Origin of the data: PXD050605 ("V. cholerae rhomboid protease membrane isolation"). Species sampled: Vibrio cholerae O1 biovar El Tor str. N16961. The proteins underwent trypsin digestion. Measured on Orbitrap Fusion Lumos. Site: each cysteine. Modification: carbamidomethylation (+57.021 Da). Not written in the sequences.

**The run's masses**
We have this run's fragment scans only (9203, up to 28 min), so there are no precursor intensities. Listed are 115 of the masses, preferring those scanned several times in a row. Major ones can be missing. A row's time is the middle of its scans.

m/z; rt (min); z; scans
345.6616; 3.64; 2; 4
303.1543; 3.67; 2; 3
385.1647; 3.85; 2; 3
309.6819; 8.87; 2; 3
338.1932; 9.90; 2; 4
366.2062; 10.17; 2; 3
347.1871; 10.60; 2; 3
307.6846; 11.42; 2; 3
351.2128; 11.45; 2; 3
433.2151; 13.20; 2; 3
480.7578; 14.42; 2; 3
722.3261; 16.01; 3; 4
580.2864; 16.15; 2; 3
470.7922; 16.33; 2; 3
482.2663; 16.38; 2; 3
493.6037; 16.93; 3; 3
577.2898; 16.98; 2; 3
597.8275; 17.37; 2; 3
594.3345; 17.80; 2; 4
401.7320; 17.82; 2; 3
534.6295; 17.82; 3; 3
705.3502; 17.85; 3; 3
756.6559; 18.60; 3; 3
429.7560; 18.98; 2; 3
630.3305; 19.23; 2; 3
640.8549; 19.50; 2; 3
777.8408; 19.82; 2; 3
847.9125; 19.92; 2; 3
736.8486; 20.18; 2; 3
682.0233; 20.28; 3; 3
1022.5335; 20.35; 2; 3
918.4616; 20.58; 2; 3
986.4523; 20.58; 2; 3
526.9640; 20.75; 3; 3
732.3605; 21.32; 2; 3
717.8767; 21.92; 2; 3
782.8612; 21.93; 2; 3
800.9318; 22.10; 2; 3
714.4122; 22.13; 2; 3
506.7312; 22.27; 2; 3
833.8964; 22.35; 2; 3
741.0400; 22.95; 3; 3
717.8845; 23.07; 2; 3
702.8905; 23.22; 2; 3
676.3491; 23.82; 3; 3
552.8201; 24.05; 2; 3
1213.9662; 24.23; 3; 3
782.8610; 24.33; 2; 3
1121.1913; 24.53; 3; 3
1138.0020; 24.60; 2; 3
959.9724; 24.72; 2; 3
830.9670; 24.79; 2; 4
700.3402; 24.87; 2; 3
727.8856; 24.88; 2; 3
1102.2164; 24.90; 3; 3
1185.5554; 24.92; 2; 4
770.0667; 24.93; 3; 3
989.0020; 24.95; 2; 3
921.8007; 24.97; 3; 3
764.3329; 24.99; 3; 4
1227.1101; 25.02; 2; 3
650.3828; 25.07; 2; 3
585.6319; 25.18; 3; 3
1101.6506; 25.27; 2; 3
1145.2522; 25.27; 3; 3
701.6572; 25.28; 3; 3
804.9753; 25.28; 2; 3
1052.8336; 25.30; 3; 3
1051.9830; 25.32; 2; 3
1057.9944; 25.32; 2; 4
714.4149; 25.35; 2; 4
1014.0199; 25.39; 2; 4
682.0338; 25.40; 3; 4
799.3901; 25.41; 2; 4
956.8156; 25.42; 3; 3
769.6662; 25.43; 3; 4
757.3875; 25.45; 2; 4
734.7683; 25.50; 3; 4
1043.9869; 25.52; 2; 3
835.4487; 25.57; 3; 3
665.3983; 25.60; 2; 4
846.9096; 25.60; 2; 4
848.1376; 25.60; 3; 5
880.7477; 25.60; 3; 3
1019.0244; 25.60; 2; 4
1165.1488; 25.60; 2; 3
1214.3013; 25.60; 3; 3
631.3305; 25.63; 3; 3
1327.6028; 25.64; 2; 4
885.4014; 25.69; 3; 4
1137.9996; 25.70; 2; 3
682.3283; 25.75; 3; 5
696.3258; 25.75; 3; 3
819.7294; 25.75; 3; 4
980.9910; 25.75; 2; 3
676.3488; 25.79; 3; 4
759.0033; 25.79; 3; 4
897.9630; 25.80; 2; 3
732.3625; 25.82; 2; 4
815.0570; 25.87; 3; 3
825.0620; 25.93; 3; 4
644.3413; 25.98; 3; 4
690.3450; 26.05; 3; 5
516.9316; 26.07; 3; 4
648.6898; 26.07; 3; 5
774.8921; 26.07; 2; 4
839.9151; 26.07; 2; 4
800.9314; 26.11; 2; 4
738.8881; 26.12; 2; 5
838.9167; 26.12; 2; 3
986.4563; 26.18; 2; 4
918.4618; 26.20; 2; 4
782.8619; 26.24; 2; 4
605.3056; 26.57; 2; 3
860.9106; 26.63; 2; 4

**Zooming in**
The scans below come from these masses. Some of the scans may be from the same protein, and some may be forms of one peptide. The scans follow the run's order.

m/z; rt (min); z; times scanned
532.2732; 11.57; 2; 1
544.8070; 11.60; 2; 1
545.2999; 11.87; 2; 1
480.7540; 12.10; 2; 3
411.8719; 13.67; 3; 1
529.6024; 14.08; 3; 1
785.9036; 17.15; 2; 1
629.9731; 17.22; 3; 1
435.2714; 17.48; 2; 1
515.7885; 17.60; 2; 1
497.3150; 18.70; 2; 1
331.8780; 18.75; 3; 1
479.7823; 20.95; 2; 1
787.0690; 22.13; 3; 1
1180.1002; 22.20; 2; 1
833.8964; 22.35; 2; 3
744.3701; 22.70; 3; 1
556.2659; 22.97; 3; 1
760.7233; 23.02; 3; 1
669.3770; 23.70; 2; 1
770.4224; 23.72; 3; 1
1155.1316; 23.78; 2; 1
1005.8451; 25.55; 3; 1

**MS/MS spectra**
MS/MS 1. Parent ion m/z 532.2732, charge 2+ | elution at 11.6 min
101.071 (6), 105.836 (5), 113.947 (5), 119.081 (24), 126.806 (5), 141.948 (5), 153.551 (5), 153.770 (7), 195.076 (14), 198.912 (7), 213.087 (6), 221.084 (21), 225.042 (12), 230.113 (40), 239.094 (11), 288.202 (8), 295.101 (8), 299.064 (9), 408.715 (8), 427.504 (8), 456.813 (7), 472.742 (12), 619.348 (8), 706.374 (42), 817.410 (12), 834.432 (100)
Proposed sequence: TQQSTTEIR
Confidence in the match: 0.99
Peak assignments:
  288.20 y2
  619.35 y5
  706.37 y6
  834.43 y7
  230.11 b2
  817.41 y7-NH3
  408.72 y7-H2O^2+
  472.74 y8-H2O^2+
  213.09 b2-NH3
  101.07 imm Q

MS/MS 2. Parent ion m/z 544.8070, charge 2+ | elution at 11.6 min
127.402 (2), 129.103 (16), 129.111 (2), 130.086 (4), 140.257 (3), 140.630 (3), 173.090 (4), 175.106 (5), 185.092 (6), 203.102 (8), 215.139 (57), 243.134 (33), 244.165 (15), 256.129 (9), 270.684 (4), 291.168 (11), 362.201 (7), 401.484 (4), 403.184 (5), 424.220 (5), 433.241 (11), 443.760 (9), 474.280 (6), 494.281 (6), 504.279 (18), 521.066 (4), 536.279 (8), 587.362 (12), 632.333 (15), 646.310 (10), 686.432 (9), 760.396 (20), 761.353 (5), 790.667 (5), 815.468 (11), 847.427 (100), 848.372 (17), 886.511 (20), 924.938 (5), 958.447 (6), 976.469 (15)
Proposed sequence: TTAEVINGRK
Confidence in the match: 0.99
Peak assignments:
  474.28 y4
  587.36 y5
  686.43 y6
  815.47 y7
  886.51 y8
  443.76 y8^2+
  494.28 y9^2+
  203.10 b2
  403.18 b4
  129.10 y1-H2O
  130.09 y1-NH3
  185.09 b2-H2O
  256.13 b3-H2O
  175.11 a2

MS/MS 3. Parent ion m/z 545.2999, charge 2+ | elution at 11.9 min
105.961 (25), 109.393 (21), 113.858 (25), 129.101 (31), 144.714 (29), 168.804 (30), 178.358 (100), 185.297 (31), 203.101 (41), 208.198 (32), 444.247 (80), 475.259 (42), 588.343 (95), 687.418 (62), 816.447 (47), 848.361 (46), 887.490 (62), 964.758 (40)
Relative to scan 2, this peptide measures about 0.99 Da heavier. Shared peaks include that scan's b2. Moved by the same mass, divided by the ion's charge: that scan's y4 to 475.26, y5 to 588.34, y7 to 816.45, y8 to 887.49, y8^2+ to 444.25.
Proposed sequence: TTAEVIN(+0.98)GRK
Confidence in the match: 0.85
Peak assignments:
  475.26 y4
  588.34 y5
  816.45 y7
  887.49 y8
  444.25 y8^2+
  203.10 b2
  129.10 y1-H2O

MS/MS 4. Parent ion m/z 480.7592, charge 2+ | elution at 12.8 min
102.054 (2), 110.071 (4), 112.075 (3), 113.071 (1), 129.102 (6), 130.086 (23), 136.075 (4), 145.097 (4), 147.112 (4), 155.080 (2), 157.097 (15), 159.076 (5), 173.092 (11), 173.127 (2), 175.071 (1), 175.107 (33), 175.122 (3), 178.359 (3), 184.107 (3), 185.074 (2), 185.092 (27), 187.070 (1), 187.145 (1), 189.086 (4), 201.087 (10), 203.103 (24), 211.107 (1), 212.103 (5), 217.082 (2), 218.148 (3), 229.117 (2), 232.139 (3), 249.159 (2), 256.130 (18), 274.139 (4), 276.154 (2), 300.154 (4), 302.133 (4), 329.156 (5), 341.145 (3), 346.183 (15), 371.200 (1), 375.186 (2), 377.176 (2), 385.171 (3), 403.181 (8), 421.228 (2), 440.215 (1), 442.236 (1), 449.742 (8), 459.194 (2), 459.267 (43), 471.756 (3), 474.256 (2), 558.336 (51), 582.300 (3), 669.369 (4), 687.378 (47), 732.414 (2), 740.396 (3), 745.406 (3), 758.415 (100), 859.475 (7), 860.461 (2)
Compared with scan 2, the neutral mass is about 128.10 Da lighter. The peaks in common include that scan's b2 and b4. Moved by the same mass: scan 2's y4 to 346.18 (y3 here), y5 to 459.27 (y4 here), y6 to 558.34 (y5 here), y7 to 687.38 (y6 here), y8 to 758.42 (y7 here).
Proposed sequence: TTAEVINGR
Confidence in the match: 0.99
Peak assignments:
  232.14 y2
  346.18 y3
  459.27 y4
  558.34 y5
  687.38 y6
  758.42 y7
  203.10 b2
  274.14 b3
  403.18 b4
  329.16 y3-NH3
  669.37 y6-H2O
  371.20 y7-NH3^2+
  421.23 y8-H2O^2+
  185.09 b2-H2O
  256.13 b3-H2O
  385.17 b4-H2O
  175.11 a2
  375.19 a4
  471.76 p-H2O^2+
  145.10 int TA-CO
  155.08 int TA-H2O
  173.09 int TA
  201.09 int AE
  211.11 int EV-H2O
  229.12 int EV
  300.15 int AEV
  302.13 int TAE
  102.05 imm E

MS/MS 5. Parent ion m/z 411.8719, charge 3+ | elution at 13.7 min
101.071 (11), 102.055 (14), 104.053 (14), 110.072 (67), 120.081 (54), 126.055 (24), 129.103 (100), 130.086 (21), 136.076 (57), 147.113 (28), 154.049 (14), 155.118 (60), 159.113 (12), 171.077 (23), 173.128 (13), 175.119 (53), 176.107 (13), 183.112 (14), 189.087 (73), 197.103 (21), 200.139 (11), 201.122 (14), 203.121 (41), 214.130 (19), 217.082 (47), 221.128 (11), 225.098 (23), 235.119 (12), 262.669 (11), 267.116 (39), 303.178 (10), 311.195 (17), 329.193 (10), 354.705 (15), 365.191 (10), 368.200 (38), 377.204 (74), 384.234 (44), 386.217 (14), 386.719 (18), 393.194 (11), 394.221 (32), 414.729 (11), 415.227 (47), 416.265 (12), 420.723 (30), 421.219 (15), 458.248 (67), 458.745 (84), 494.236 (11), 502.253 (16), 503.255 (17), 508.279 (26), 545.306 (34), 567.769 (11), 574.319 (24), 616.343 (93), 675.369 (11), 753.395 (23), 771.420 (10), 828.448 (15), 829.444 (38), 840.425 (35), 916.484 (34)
Proposed sequence: VMYSHAEIQR
Confidence in the match: 0.99
Peak assignments:
  175.12 y1
  303.18 y2
  416.27 y3
  545.31 y4
  616.34 y5
  753.40 y6
  377.20 y6^2+
  840.43 y7
  420.72 y7^2+
  502.25 y8^2+
  567.77 y9^2+
  368.20 y6-H2O^2+
  203.12 a2
  101.07 imm Q
  102.06 imm E
  104.05 imm M
  110.07 imm H
  136.08 imm Y

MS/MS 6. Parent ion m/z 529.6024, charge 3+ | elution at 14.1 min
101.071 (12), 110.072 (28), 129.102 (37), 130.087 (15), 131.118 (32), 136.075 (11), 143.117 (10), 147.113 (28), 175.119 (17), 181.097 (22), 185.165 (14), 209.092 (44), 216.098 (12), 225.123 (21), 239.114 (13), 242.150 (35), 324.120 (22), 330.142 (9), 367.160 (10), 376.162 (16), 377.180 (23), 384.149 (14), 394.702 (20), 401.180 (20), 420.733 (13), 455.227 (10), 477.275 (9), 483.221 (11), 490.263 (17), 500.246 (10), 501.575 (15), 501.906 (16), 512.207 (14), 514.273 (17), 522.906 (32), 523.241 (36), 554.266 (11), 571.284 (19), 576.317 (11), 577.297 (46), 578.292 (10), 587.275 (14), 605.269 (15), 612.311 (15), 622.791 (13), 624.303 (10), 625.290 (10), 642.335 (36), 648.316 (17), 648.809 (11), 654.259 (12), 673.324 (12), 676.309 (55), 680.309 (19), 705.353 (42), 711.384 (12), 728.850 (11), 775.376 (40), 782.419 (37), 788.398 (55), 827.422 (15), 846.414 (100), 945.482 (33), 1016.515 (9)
Proposed sequence: LQSGANAVAVAM(+15.99)SHSK
Confidence in the match: 0.98
Peak assignments:
  147.11 y1
  605.27 y5
  676.31 y6
  775.38 y7
  846.41 y8
  945.48 y9
  1016.52 y10
  673.32 y14^2+
  242.15 b2
  571.28 b6
  129.10 y1-H2O
  130.09 y1-NH3
  612.31 y6-CH4SO
  330.14 y6-NH3^2+
  782.42 y8-CH4SO
  500.25 y10-NH3^2+
  728.85 y15-NH3^2+
  225.12 b2-NH3
  624.30 b7-H2O
  625.29 b7-NH3
  216.10 int SGA
  101.07 imm Q
  110.07 imm H

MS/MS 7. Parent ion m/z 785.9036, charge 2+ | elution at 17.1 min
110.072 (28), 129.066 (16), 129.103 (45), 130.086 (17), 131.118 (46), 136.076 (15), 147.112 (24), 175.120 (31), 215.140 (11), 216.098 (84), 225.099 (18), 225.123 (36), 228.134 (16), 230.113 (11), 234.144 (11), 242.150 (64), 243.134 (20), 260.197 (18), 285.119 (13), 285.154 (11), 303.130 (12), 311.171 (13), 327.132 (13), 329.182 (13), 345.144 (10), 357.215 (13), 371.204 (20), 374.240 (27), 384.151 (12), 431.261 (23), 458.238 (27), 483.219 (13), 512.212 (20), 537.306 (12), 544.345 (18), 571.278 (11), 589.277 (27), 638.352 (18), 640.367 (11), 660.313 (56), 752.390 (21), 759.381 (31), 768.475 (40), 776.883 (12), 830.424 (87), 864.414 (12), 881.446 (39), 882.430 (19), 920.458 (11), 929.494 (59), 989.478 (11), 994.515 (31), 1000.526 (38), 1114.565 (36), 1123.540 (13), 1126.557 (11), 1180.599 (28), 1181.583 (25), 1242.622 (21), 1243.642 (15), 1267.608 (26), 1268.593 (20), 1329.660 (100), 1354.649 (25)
Against scan 6, this peptide measures about 15.99 Da lighter. Shared peaks include scan 6's b2, b6 and y1. Moved by the same mass: that scan's y5 to 589.28, y6 to 660.31, y7 to 759.38, y8 to 830.42, y9 to 929.49.
Proposed sequence: LQSGANAVAVAMSHSK
Confidence in the match: 0.99
Peak assignments:
  147.11 y1
  234.14 y2
  371.20 y3
  458.24 y4
  589.28 y5
  660.31 y6
  759.38 y7
  830.42 y8
  929.49 y9
  1000.53 y10
  1114.57 y11
  1242.62 y13
  1329.66 y14
  242.15 b2
  329.18 b3
  571.28 b6
  129.10 y1-H2O
  130.09 y1-NH3
  225.12 b2-NH3
  311.17 b3-H2O
  129.07 int GA
  225.10 int SH
  285.15 int NAV
  110.07 imm H
Probably co-isolated: TNSSGEIENTYNLK (2+), giving b2 216.10, y2 260.20, b3 303.13, y3 374.24, y4 537.31, y5 638.35, y6 752.39, y8 994.52, y11 1267.61, y12 1354.65

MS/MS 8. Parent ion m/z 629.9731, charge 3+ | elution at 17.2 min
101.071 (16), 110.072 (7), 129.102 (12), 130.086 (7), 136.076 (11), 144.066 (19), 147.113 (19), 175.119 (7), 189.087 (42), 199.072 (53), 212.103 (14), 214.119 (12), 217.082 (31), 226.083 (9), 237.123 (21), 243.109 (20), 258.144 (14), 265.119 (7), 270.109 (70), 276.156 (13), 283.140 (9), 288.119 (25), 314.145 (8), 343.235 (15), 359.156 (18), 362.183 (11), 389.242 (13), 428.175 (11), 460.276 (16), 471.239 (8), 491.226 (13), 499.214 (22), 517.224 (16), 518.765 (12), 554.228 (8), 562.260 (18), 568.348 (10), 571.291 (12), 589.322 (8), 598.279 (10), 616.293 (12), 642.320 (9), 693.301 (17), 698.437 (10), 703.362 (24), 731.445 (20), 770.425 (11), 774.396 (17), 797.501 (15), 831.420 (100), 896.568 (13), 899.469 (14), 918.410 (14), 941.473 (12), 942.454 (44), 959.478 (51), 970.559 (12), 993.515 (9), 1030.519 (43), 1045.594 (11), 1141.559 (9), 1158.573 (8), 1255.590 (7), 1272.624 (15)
Proposed sequence: DTAASAVNQAQGANEALEK
Confidence in the match: 0.99
Peak assignments:
  147.11 y1
  276.16 y2
  389.24 y3
  460.28 y4
  589.32 y5
  703.36 y6
  774.40 y7
  831.42 y8
  959.48 y9
  1030.52 y10
  1158.57 y11
  1272.62 y12
  217.08 b2
  288.12 b3
  359.16 b4
  517.22 b6
  616.29 b7
  129.10 y1-H2O
  130.09 y1-NH3
  258.14 y2-H2O
  941.47 y9-H2O
  942.45 y9-NH3
  471.24 y9-H2O^2+
  1141.56 y11-NH3
  1255.59 y12-NH3
  199.07 b2-H2O
  270.11 b3-H2O
  428.18 b5-H2O
  499.21 b6-H2O
  598.28 b7-H2O
  189.09 a2
  214.12 int VN
  243.11 int NQ
  314.15 int NQA
  101.07 imm Q

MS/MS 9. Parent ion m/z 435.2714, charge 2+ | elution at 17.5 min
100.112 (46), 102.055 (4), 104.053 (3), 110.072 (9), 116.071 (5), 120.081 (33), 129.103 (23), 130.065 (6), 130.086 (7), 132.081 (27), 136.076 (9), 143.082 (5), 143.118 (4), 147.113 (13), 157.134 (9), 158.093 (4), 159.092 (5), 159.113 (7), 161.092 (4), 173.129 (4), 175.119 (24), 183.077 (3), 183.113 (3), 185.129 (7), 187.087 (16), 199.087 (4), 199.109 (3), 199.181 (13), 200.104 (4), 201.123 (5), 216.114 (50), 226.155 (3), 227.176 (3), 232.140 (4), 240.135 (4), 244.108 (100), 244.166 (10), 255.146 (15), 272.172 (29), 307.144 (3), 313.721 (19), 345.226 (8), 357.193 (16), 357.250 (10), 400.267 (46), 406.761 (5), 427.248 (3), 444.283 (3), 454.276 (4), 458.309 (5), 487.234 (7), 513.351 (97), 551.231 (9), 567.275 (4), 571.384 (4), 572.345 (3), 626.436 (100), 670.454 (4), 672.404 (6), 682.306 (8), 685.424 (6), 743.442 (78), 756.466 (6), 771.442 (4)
Proposed sequence: GWLIKPR
Confidence in the match: 0.99
Peak assignments:
  175.12 y1
  272.17 y2
  400.27 y3
  513.35 y4
  626.44 y5
  313.72 y5^2+
  406.76 y6^2+
  244.11 b2
  357.19 b3
  158.09 y1-NH3
  255.15 y2-NH3
  216.11 a2
  199.18 int LI-CO
  226.16 int KP
  227.18 int LI
  159.09 imm W

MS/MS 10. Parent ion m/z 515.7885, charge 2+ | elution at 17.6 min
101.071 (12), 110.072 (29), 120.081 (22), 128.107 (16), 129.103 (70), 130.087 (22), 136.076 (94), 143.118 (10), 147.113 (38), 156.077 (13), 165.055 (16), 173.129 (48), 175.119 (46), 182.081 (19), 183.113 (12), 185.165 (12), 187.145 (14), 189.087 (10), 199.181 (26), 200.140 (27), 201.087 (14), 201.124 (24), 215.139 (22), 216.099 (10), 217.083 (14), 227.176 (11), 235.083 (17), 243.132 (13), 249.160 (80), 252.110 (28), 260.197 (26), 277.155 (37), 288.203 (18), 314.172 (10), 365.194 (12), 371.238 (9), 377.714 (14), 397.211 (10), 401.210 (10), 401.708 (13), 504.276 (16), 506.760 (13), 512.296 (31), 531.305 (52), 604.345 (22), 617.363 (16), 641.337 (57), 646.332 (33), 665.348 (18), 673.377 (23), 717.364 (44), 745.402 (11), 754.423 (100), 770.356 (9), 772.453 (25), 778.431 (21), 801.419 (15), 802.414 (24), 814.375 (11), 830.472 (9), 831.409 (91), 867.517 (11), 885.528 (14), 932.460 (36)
Proposed sequence: YLIESLRH
Confidence in the match: 0.99
Peak assignments:
  156.08 y1
  512.30 y4
  641.34 y5
  754.42 y6
  377.71 y6^2+
  277.16 b2
  249.16 a2
  110.07 imm H
  136.08 imm Y

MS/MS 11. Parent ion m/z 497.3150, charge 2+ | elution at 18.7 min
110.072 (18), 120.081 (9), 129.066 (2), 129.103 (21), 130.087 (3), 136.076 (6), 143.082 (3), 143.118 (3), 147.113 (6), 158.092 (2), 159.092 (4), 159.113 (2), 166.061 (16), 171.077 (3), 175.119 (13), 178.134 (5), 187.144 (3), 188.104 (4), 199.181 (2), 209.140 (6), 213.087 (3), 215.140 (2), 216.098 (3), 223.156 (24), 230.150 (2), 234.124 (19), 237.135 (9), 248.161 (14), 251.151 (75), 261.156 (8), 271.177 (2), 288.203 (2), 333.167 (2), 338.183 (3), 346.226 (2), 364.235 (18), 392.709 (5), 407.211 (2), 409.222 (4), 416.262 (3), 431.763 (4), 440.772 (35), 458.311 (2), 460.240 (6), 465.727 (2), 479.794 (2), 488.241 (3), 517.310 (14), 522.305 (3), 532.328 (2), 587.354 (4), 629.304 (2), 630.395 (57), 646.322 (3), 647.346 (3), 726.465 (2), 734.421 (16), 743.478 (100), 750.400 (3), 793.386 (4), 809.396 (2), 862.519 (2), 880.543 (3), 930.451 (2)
Proposed sequence: LHILTQLR
Confidence in the match: 0.99
Peak assignments:
  175.12 y1
  288.20 y2
  416.26 y3
  517.31 y4
  630.40 y5
  743.48 y6
  880.54 y7
  440.77 y7^2+
  251.15 b2
  364.24 b3
  158.09 y1-NH3
  271.18 y2-NH3
  862.52 y7-H2O
  431.76 y7-H2O^2+
  346.23 b3-H2O
  223.16 a2
  187.14 int LT-CO
  215.14 int LT
  110.07 imm H
Probably co-isolated: MKFEAVLR (2+), giving b3 407.21, y4 458.31, y5 587.35, y6 734.42

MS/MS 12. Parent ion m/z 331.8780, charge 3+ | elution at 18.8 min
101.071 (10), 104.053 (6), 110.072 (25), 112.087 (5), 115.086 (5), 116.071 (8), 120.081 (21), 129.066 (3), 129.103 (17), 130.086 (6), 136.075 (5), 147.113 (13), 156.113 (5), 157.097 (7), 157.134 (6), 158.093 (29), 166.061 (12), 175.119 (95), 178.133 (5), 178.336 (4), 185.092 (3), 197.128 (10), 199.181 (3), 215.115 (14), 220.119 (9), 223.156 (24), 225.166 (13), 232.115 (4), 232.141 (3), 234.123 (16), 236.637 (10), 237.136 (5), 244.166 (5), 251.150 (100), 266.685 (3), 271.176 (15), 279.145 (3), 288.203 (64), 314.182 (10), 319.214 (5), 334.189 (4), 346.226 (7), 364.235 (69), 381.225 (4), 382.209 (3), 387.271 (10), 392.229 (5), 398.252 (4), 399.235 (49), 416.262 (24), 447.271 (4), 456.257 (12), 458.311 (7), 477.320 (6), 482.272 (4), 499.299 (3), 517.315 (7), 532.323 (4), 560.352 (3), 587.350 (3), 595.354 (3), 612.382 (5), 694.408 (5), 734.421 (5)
Same neutral mass as scan 11, in a different charge state and at about the same time. Recurring here: that scan's b2, b3, y1, y2, y3 and y4.
Proposed sequence: LHILTQLR
Confidence in the match: 0.99
Peak assignments:
  175.12 y1
  288.20 y2
  416.26 y3
  517.32 y4
  251.15 b2
  364.24 b3
  477.32 b4
  158.09 y1-NH3
  271.18 y2-NH3
  398.25 y3-H2O
  399.24 y3-NH3
  499.30 y4-H2O
  612.38 y5-H2O
  346.23 b3-H2O
  560.35 b5-H2O
  223.16 a2
  101.07 imm Q
  110.07 imm H
  112.09 imm R-NH3
Probably co-isolated: MKFEAVLR (3+), giving y3 387.27, y4 458.31, y5 587.35, y6 734.42

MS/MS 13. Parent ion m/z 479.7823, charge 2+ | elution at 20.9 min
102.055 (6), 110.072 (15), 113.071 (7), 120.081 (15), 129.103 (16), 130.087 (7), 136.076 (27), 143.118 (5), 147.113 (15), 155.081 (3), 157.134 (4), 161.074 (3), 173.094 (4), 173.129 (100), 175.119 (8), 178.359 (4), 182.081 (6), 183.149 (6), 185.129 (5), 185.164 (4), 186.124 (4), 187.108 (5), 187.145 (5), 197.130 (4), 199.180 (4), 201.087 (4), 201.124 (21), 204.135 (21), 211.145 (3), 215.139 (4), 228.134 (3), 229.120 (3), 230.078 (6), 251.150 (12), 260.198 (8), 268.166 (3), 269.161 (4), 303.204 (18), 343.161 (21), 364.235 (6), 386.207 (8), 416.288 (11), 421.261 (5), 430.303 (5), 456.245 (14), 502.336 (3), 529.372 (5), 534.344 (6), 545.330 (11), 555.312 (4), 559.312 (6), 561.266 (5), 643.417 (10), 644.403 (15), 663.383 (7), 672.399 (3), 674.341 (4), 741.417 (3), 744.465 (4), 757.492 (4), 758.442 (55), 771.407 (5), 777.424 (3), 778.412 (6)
Proposed sequence: SLDNLLVGK
Confidence in the match: 0.99
Peak assignments:
  147.11 y1
  204.14 y2
  303.20 y3
  416.29 y4
  529.37 y5
  643.42 y6
  758.44 y7
  201.12 b2
  129.10 y1-H2O
  130.09 y1-NH3
  186.12 y2-H2O
  187.11 y2-NH3
  741.42 y7-NH3
  173.13 a2
  228.13 int NL
  229.12 int LD
  230.08 int DN
  343.16 int LDN
  456.25 int LDNL

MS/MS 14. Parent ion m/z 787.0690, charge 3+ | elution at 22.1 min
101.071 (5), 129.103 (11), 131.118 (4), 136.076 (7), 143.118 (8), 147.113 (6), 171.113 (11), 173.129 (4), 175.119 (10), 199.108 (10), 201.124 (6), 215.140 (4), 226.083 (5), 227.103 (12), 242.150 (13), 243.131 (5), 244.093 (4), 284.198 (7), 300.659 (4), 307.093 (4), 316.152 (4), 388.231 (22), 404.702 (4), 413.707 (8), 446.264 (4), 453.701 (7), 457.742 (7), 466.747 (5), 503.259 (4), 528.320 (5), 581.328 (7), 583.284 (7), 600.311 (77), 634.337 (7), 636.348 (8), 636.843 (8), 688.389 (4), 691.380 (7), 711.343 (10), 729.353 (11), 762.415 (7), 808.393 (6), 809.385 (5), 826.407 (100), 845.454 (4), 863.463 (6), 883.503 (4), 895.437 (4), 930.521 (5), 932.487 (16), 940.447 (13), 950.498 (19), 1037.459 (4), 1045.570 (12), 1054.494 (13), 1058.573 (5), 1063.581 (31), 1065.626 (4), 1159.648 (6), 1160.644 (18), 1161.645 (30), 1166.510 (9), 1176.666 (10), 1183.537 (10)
Proposed sequence: KSIAQYATSLIENNPEPDNVR
Confidence in the match: 0.99
Peak assignments:
  175.12 y1
  388.23 y3
  503.26 y4
  600.31 y5
  300.66 y5^2+
  729.35 y6
  826.41 y7
  413.71 y7^2+
  940.45 y8
  1054.49 y9
  1183.54 y10
  528.32 b5
  691.38 b6
  762.42 b7
  863.46 b8
  950.50 b9
  1063.58 b10
  1176.67 b11
  243.13 y4-H2O^2+
  583.28 y5-NH3
  711.34 y6-H2O
  808.39 y7-H2O
  809.39 y7-NH3
  404.70 y7-H2O^2+
  1037.46 y9-NH3
  1166.51 y10-NH3
  199.11 b2-NH3
  845.45 b8-H2O
  932.49 b9-H2O
  466.75 b9-H2O^2+
  1045.57 b10-H2O
  1159.65 b11-NH3
  173.13 int SI-CO
  201.12 int SI
  226.08 int EN-H2O
  227.10 int PE
  244.09 int EN
  101.07 imm Q
  136.08 imm Y

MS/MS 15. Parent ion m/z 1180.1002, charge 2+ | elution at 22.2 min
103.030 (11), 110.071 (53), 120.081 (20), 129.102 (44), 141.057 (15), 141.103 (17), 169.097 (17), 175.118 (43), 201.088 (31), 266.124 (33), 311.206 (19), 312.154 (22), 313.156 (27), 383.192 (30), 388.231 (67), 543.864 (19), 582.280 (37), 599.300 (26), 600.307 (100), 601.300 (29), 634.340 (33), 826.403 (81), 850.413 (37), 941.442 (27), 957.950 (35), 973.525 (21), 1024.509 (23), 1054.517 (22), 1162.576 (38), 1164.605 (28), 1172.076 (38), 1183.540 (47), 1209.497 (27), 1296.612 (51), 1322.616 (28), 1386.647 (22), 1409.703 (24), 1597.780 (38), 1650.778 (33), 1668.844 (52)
Same neutral mass as scan 14, in a different charge state and at about the same time. The peaks in common include that scan's y1, y3, y5, y7 and y10.
Proposed sequence: KSIAQYATSLIENNPEPDNVR
Confidence in the match: 0.90
Peak assignments:
  175.12 y1
  388.23 y3
  600.31 y5
  826.40 y7
  1183.54 y10
  1296.61 y11
  1409.70 y12
  1597.78 y14
  311.21 b3-H2O

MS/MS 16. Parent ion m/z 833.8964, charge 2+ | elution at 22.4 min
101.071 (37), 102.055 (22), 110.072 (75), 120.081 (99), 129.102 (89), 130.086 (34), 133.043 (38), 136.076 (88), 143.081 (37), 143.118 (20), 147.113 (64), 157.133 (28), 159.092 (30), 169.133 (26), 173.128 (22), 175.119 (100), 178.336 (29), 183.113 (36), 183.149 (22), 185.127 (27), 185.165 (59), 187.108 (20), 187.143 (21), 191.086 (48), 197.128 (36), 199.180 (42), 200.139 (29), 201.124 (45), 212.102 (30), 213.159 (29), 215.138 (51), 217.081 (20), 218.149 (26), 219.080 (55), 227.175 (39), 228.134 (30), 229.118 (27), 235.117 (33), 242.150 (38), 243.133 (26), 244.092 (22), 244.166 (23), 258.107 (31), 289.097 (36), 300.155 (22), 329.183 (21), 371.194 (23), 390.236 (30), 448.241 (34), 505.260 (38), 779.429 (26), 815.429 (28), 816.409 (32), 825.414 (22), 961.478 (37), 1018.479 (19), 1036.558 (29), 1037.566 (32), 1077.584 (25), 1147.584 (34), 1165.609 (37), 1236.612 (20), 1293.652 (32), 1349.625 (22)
Proposed sequence: SMVSDSVDEIVDGVSK
Confidence in the match: 0.90
Peak assignments:
  147.11 y1
  390.24 y4
  505.26 y5
  961.48 y9
  1147.58 y11
  1349.63 y13
  219.08 b2
  129.10 y1-H2O
  130.09 y1-NH3
  191.09 a2
  102.06 imm E

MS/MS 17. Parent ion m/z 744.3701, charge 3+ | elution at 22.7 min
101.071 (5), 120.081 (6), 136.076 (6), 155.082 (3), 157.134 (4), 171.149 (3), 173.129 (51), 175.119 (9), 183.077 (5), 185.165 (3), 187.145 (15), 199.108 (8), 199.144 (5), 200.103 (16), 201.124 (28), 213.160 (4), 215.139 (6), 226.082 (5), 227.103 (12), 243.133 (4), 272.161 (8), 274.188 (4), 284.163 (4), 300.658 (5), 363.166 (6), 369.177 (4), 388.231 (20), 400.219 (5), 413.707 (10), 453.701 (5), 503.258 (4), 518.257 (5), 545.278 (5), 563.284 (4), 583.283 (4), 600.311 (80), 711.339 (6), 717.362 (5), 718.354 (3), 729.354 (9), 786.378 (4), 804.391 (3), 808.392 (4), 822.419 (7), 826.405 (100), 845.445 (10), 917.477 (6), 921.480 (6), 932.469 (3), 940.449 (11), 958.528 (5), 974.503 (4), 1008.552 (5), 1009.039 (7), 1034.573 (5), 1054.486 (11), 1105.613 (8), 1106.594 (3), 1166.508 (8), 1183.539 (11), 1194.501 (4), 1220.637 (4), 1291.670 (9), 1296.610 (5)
Against scan 14, this peptide measures about 128.10 Da lighter. Recurring here: scan 14's y5, y5^2+, y6, y7, y7^2+, y8, y9 and y10. Moved by the same mass: that scan's b5 to 400.22 (b4 here), b6 to 563.28 (b5 here).
Proposed sequence: SIAQYATSLIENNPEPDNVR
Confidence in the match: 0.99
Peak assignments:
  175.12 y1
  274.19 y2
  388.23 y3
  503.26 y4
  600.31 y5
  300.66 y5^2+
  729.35 y6
  826.41 y7
  413.71 y7^2+
  940.45 y8
  1054.49 y9
  1183.54 y10
  1296.61 y11
  201.12 b2
  272.16 b3
  400.22 b4
  563.28 b5
  583.28 y5-NH3
  711.34 y6-H2O
  808.39 y7-H2O
  1166.51 y10-NH3
  545.28 b5-H2O
  717.36 b7-H2O
  804.39 b8-H2O
  917.48 b9-H2O
  173.13 a2
  199.11 int PE-CO
  200.10 int AQ
  215.14 int IE-CO
  227.10 int PE
  243.13 int IE
  363.17 int AQY
  101.07 imm Q
  136.08 imm Y

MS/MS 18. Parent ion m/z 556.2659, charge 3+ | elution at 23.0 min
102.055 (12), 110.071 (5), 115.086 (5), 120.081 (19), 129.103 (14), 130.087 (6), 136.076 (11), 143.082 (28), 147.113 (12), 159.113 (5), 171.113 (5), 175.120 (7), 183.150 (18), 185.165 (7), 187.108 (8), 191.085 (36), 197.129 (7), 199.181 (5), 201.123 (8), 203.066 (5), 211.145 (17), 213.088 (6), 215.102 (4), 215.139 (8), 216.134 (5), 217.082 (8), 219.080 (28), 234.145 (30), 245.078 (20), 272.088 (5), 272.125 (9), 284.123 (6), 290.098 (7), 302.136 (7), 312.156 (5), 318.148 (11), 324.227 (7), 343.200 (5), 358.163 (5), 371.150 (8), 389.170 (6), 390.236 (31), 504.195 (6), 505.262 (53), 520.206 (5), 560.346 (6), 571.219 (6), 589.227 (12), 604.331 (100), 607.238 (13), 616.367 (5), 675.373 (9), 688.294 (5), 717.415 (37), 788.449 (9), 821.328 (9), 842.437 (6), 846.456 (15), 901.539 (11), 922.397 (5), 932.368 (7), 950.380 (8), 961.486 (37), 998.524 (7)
Same neutral mass as scan 16, at another charge. The peaks in common include scan 16's b2, y1, y4, y5 and y9.
Proposed sequence: SMVSDSVDEIVDGVSK
Confidence in the match: 0.99
Peak assignments:
  147.11 y1
  234.15 y2
  390.24 y4
  505.26 y5
  604.33 y6
  717.42 y7
  846.46 y8
  961.49 y9
  219.08 b2
  318.15 b3
  520.21 b5
  607.24 b6
  821.33 b8
  950.38 b9
  129.10 y1-H2O
  130.09 y1-NH3
  216.13 y2-H2O
  187.11 y4-NH3^2+
  589.23 b6-H2O
  688.29 b7-H2O
  932.37 b9-H2O
  191.09 a2
  203.07 int SD
  215.10 int VD
  217.08 int DE-CO
  245.08 int DE
  272.09 int SDS-H2O
  272.13 int VDG
  284.12 int VSD-H2O
  290.10 int SDS
  302.14 int VSD
  358.16 int DEI
  389.17 int VSDS
  102.06 imm E

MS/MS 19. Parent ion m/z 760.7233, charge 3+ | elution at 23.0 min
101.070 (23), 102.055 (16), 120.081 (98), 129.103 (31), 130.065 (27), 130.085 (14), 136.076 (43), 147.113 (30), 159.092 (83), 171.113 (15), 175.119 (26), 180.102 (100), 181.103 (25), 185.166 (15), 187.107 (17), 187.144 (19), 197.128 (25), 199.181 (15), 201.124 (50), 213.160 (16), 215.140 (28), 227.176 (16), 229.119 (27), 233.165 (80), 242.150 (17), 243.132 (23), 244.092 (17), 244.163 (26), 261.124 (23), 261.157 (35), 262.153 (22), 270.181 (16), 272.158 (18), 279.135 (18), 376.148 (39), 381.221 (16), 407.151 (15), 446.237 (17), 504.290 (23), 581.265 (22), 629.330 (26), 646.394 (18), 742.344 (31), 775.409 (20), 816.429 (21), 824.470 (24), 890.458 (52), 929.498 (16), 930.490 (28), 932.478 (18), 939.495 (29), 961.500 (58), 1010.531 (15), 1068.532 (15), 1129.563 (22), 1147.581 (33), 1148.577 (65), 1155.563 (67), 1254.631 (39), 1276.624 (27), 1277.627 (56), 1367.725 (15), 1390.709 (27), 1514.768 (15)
Proposed sequence: LFDAGYVFIVSEDGTTIAHPK
Confidence in the match: 0.99
Peak assignments:
  147.11 y1
  244.16 y2
  381.22 y3
  824.47 y8
  939.50 y9
  1068.53 y10
  1155.56 y11
  1254.63 y12
  1367.73 y13
  1514.77 y14
  261.16 b2
  129.10 y1-H2O
  130.09 y1-NH3
  233.17 a2
  244.09 int DAG
  102.06 imm E
  120.08 imm F
  136.08 imm Y

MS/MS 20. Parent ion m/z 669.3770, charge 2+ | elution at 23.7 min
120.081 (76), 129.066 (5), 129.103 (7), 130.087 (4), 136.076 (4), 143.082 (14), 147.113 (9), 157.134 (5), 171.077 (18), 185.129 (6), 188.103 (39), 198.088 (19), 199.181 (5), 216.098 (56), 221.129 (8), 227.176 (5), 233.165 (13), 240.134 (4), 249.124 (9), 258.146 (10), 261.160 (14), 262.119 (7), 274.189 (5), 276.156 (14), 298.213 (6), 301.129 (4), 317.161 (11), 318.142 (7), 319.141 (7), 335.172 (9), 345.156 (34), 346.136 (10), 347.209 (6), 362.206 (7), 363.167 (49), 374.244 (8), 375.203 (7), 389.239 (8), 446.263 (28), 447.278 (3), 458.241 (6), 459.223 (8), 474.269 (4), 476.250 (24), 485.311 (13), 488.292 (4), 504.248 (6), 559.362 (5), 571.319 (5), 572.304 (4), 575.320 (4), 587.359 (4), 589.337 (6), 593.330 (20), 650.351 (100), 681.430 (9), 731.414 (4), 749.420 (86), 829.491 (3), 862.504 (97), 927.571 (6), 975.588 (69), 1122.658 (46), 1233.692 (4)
Proposed sequence: NTFLLVGFGLEK
Confidence in the match: 0.99
Peak assignments:
  147.11 y1
  276.16 y2
  389.24 y3
  446.26 y4
  593.33 y5
  650.35 y6
  749.42 y7
  862.50 y8
  975.59 y9
  488.29 y9^2+
  1122.66 y10
  216.10 b2
  363.17 b3
  476.25 b4
  589.34 b5
  129.10 y1-H2O
  130.09 y1-NH3
  258.15 y2-H2O
  575.32 y5-H2O
  731.41 y7-H2O
  198.09 b2-H2O
  345.16 b3-H2O
  346.14 b3-NH3
  458.24 b4-H2O
  459.22 b4-NH3
  571.32 b5-H2O
  572.30 b5-NH3
  188.10 a2
  335.17 a3
  199.18 int LL-CO
  221.13 int TF-CO
  227.18 int LL
  233.17 int FL-CO
  249.12 int TF
  261.16 int FL
  262.12 int GFG
  362.21 int TFL
  374.24 int FLL
  375.20 int GFGL
  120.08 imm F

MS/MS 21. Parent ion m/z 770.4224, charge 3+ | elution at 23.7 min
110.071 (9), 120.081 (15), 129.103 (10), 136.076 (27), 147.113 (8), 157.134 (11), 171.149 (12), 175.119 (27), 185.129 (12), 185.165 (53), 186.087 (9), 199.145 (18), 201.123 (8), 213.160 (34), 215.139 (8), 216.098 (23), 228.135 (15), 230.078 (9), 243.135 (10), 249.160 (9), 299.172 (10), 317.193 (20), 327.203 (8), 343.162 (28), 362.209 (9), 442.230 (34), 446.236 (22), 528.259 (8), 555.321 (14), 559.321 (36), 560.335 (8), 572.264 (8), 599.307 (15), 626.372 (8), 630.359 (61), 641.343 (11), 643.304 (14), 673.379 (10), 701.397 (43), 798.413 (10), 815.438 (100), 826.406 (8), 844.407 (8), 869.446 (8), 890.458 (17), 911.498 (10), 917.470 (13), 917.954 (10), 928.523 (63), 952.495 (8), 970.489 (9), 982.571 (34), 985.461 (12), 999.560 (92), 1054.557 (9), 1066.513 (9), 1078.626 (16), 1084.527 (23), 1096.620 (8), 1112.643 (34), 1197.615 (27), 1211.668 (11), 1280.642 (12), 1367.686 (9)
Proposed sequence: VINDIADQTNLLALNAAIEAAR
Confidence in the match: 0.99
Peak assignments:
  175.12 y1
  317.19 y3
  446.24 y4
  559.32 y5
  630.36 y6
  701.40 y7
  815.44 y8
  928.52 y9
  999.56 y10
  1112.64 y11
  213.16 b2
  327.20 b3
  442.23 b4
  970.49 b9
  1084.53 b10
  1197.62 b11
  798.41 y8-NH3
  911.50 y9-NH3
  1066.51 b10-H2O
  185.17 a2
  157.13 int IA-CO
  185.13 int IA
  186.09 int NA
  215.14 int IE-CO
  216.10 int TN
  228.14 int IN
  230.08 int ND
  243.14 int IE
  299.17 int ALN
  343.16 int IND

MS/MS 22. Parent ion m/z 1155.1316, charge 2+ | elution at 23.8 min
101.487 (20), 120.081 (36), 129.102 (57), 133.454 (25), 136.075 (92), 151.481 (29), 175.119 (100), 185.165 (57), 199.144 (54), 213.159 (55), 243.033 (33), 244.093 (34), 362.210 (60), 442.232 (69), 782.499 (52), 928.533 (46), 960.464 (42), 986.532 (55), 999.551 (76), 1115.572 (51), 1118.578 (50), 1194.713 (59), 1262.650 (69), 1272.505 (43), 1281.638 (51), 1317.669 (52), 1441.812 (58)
The same neutral mass as scan 21, in a different charge state and at about the same time. The peaks in common include that scan's b2, b4, y1, y9 and y10.
Proposed sequence: VINDIADQTNLLALNAAIEAAR
Confidence in the match: 0.60
Peak assignments:
  175.12 y1
  928.53 y9
  999.55 y10
  213.16 b2
  442.23 b4
  185.17 a2

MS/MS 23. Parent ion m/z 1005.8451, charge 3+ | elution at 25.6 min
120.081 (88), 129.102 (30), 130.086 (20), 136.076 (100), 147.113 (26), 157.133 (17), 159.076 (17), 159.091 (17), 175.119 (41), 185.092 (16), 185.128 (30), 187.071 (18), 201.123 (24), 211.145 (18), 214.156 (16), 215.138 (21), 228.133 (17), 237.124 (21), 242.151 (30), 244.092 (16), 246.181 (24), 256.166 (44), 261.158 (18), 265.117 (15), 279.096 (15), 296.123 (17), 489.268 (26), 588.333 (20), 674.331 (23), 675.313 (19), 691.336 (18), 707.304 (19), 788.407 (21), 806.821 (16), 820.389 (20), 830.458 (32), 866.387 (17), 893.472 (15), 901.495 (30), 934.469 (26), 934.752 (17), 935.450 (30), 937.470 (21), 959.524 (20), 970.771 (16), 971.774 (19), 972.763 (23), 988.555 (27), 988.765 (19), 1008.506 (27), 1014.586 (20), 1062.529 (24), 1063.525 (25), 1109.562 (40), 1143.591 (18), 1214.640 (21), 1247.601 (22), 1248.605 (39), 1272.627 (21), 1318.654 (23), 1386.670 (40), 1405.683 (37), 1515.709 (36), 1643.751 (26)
Proposed sequence: DSATGQFLGSIFYDVSLAELAELVNEVK
Confidence in the match: 0.90
Peak assignments:
  147.11 y1
  246.18 y2
  489.27 y4
  588.33 y5
  830.46 y7
  901.50 y8
  1014.59 y9
  1214.64 y11
  707.30 b7
  820.39 b8
  129.10 y1-H2O
  130.09 y1-NH3
  120.08 imm F
  136.08 imm Y

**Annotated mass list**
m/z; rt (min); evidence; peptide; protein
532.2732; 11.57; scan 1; TQQSTTEIR; Methyl-accepting chemotaxis protein (Q9KL26)
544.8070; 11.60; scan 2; TTAEVINGRK; Methyl-accepting chemotaxis protein (Q9KL26)
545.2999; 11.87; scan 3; TTAEVIN(+0.98)GRK; Methyl-accepting chemotaxis protein (Q9KL26)
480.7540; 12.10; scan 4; TTAEVINGR; Methyl-accepting chemotaxis protein (Q9KL26)
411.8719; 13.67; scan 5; VMYSHAEIQR; Flavohemoglobin expression-modulating QEGLA motif protein (Q9KKS7)
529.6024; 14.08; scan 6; LQSGANAVAVAM(+15.99)SHSK; Methyl-accepting chemotaxis protein (Q9KL26)
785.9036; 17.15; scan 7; LQSGANAVAVAMSHSK; Methyl-accepting chemotaxis protein (Q9KL26)
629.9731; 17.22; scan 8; DTAASAVNQAQGANEALEK; Methyl-accepting chemotaxis protein (Q9KL26)
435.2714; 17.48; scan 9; GWLIKPR; Flavohemoglobin expression-modulating QEGLA motif protein (Q9KKS7)
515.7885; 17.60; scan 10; YLIESLRH; Flavohemoglobin expression-modulating QEGLA motif protein (Q9KKS7)
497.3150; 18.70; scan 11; LHILTQLR; DUF721 domain-containing protein (Q9KPH3)
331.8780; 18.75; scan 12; LHILTQLR; DUF721 domain-containing protein (Q9KPH3)
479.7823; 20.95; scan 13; SLDNLLVGK; Flavohemoglobin expression-modulating QEGLA motif protein (Q9KKS7)
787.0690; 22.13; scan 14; KSIAQYATSLIENNPEPDNVR; Methyl-accepting chemotaxis protein (Q9KL26)
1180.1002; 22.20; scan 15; KSIAQYATSLIENNPEPDNVR; Methyl-accepting chemotaxis protein (Q9KL26)
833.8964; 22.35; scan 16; SMVSDSVDEIVDGVSK; Methyl-accepting chemotaxis protein (Q9KL26)
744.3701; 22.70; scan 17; SIAQYATSLIENNPEPDNVR; Methyl-accepting chemotaxis protein (Q9KL26)
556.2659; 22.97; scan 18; SMVSDSVDEIVDGVSK; Methyl-accepting chemotaxis protein (Q9KL26)
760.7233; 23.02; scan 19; LFDAGYVFIVSEDGTTIAHPK; Methyl-accepting chemotaxis protein (Q9KL26)
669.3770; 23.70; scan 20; NTFLLVGFGLEK; Methyl-accepting chemotaxis protein (Q9KL26)
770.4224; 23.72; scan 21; VINDIADQTNLLALNAAIEAAR; Methyl-accepting chemotaxis protein (Q9KL26)
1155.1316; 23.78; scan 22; VINDIADQTNLLALNAAIEAAR (uncertain); Methyl-accepting chemotaxis protein (Q9KL26), if the peptide is right
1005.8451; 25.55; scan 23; DSATGQFLGSIFYDVSLAELAELVNEVK; Methyl-accepting chemotaxis protein (Q9KL26)

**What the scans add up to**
- Scans 1, 2, 3, 4, 6, 7, 8, 14, 15, 16, 17, 18, 19, 20, 21 and 23: 12 peptides of Methyl-accepting chemotaxis protein (VC_A0923, Q9KL26). These scans cover residues 64-109, 119-130, 188-236, 488-509, 531-539 and 545-579 of its 652 residues. Scan 22 may belong here too.
- Scans 5, 9, 10 and 13: 4 peptides of Flavohemoglobin expression-modulating QEGLA motif protein (VC_A1023, Q9KKS7). These scans cover residues 432-441, 566-574, 590-596 and 612-619 of its 619 residues.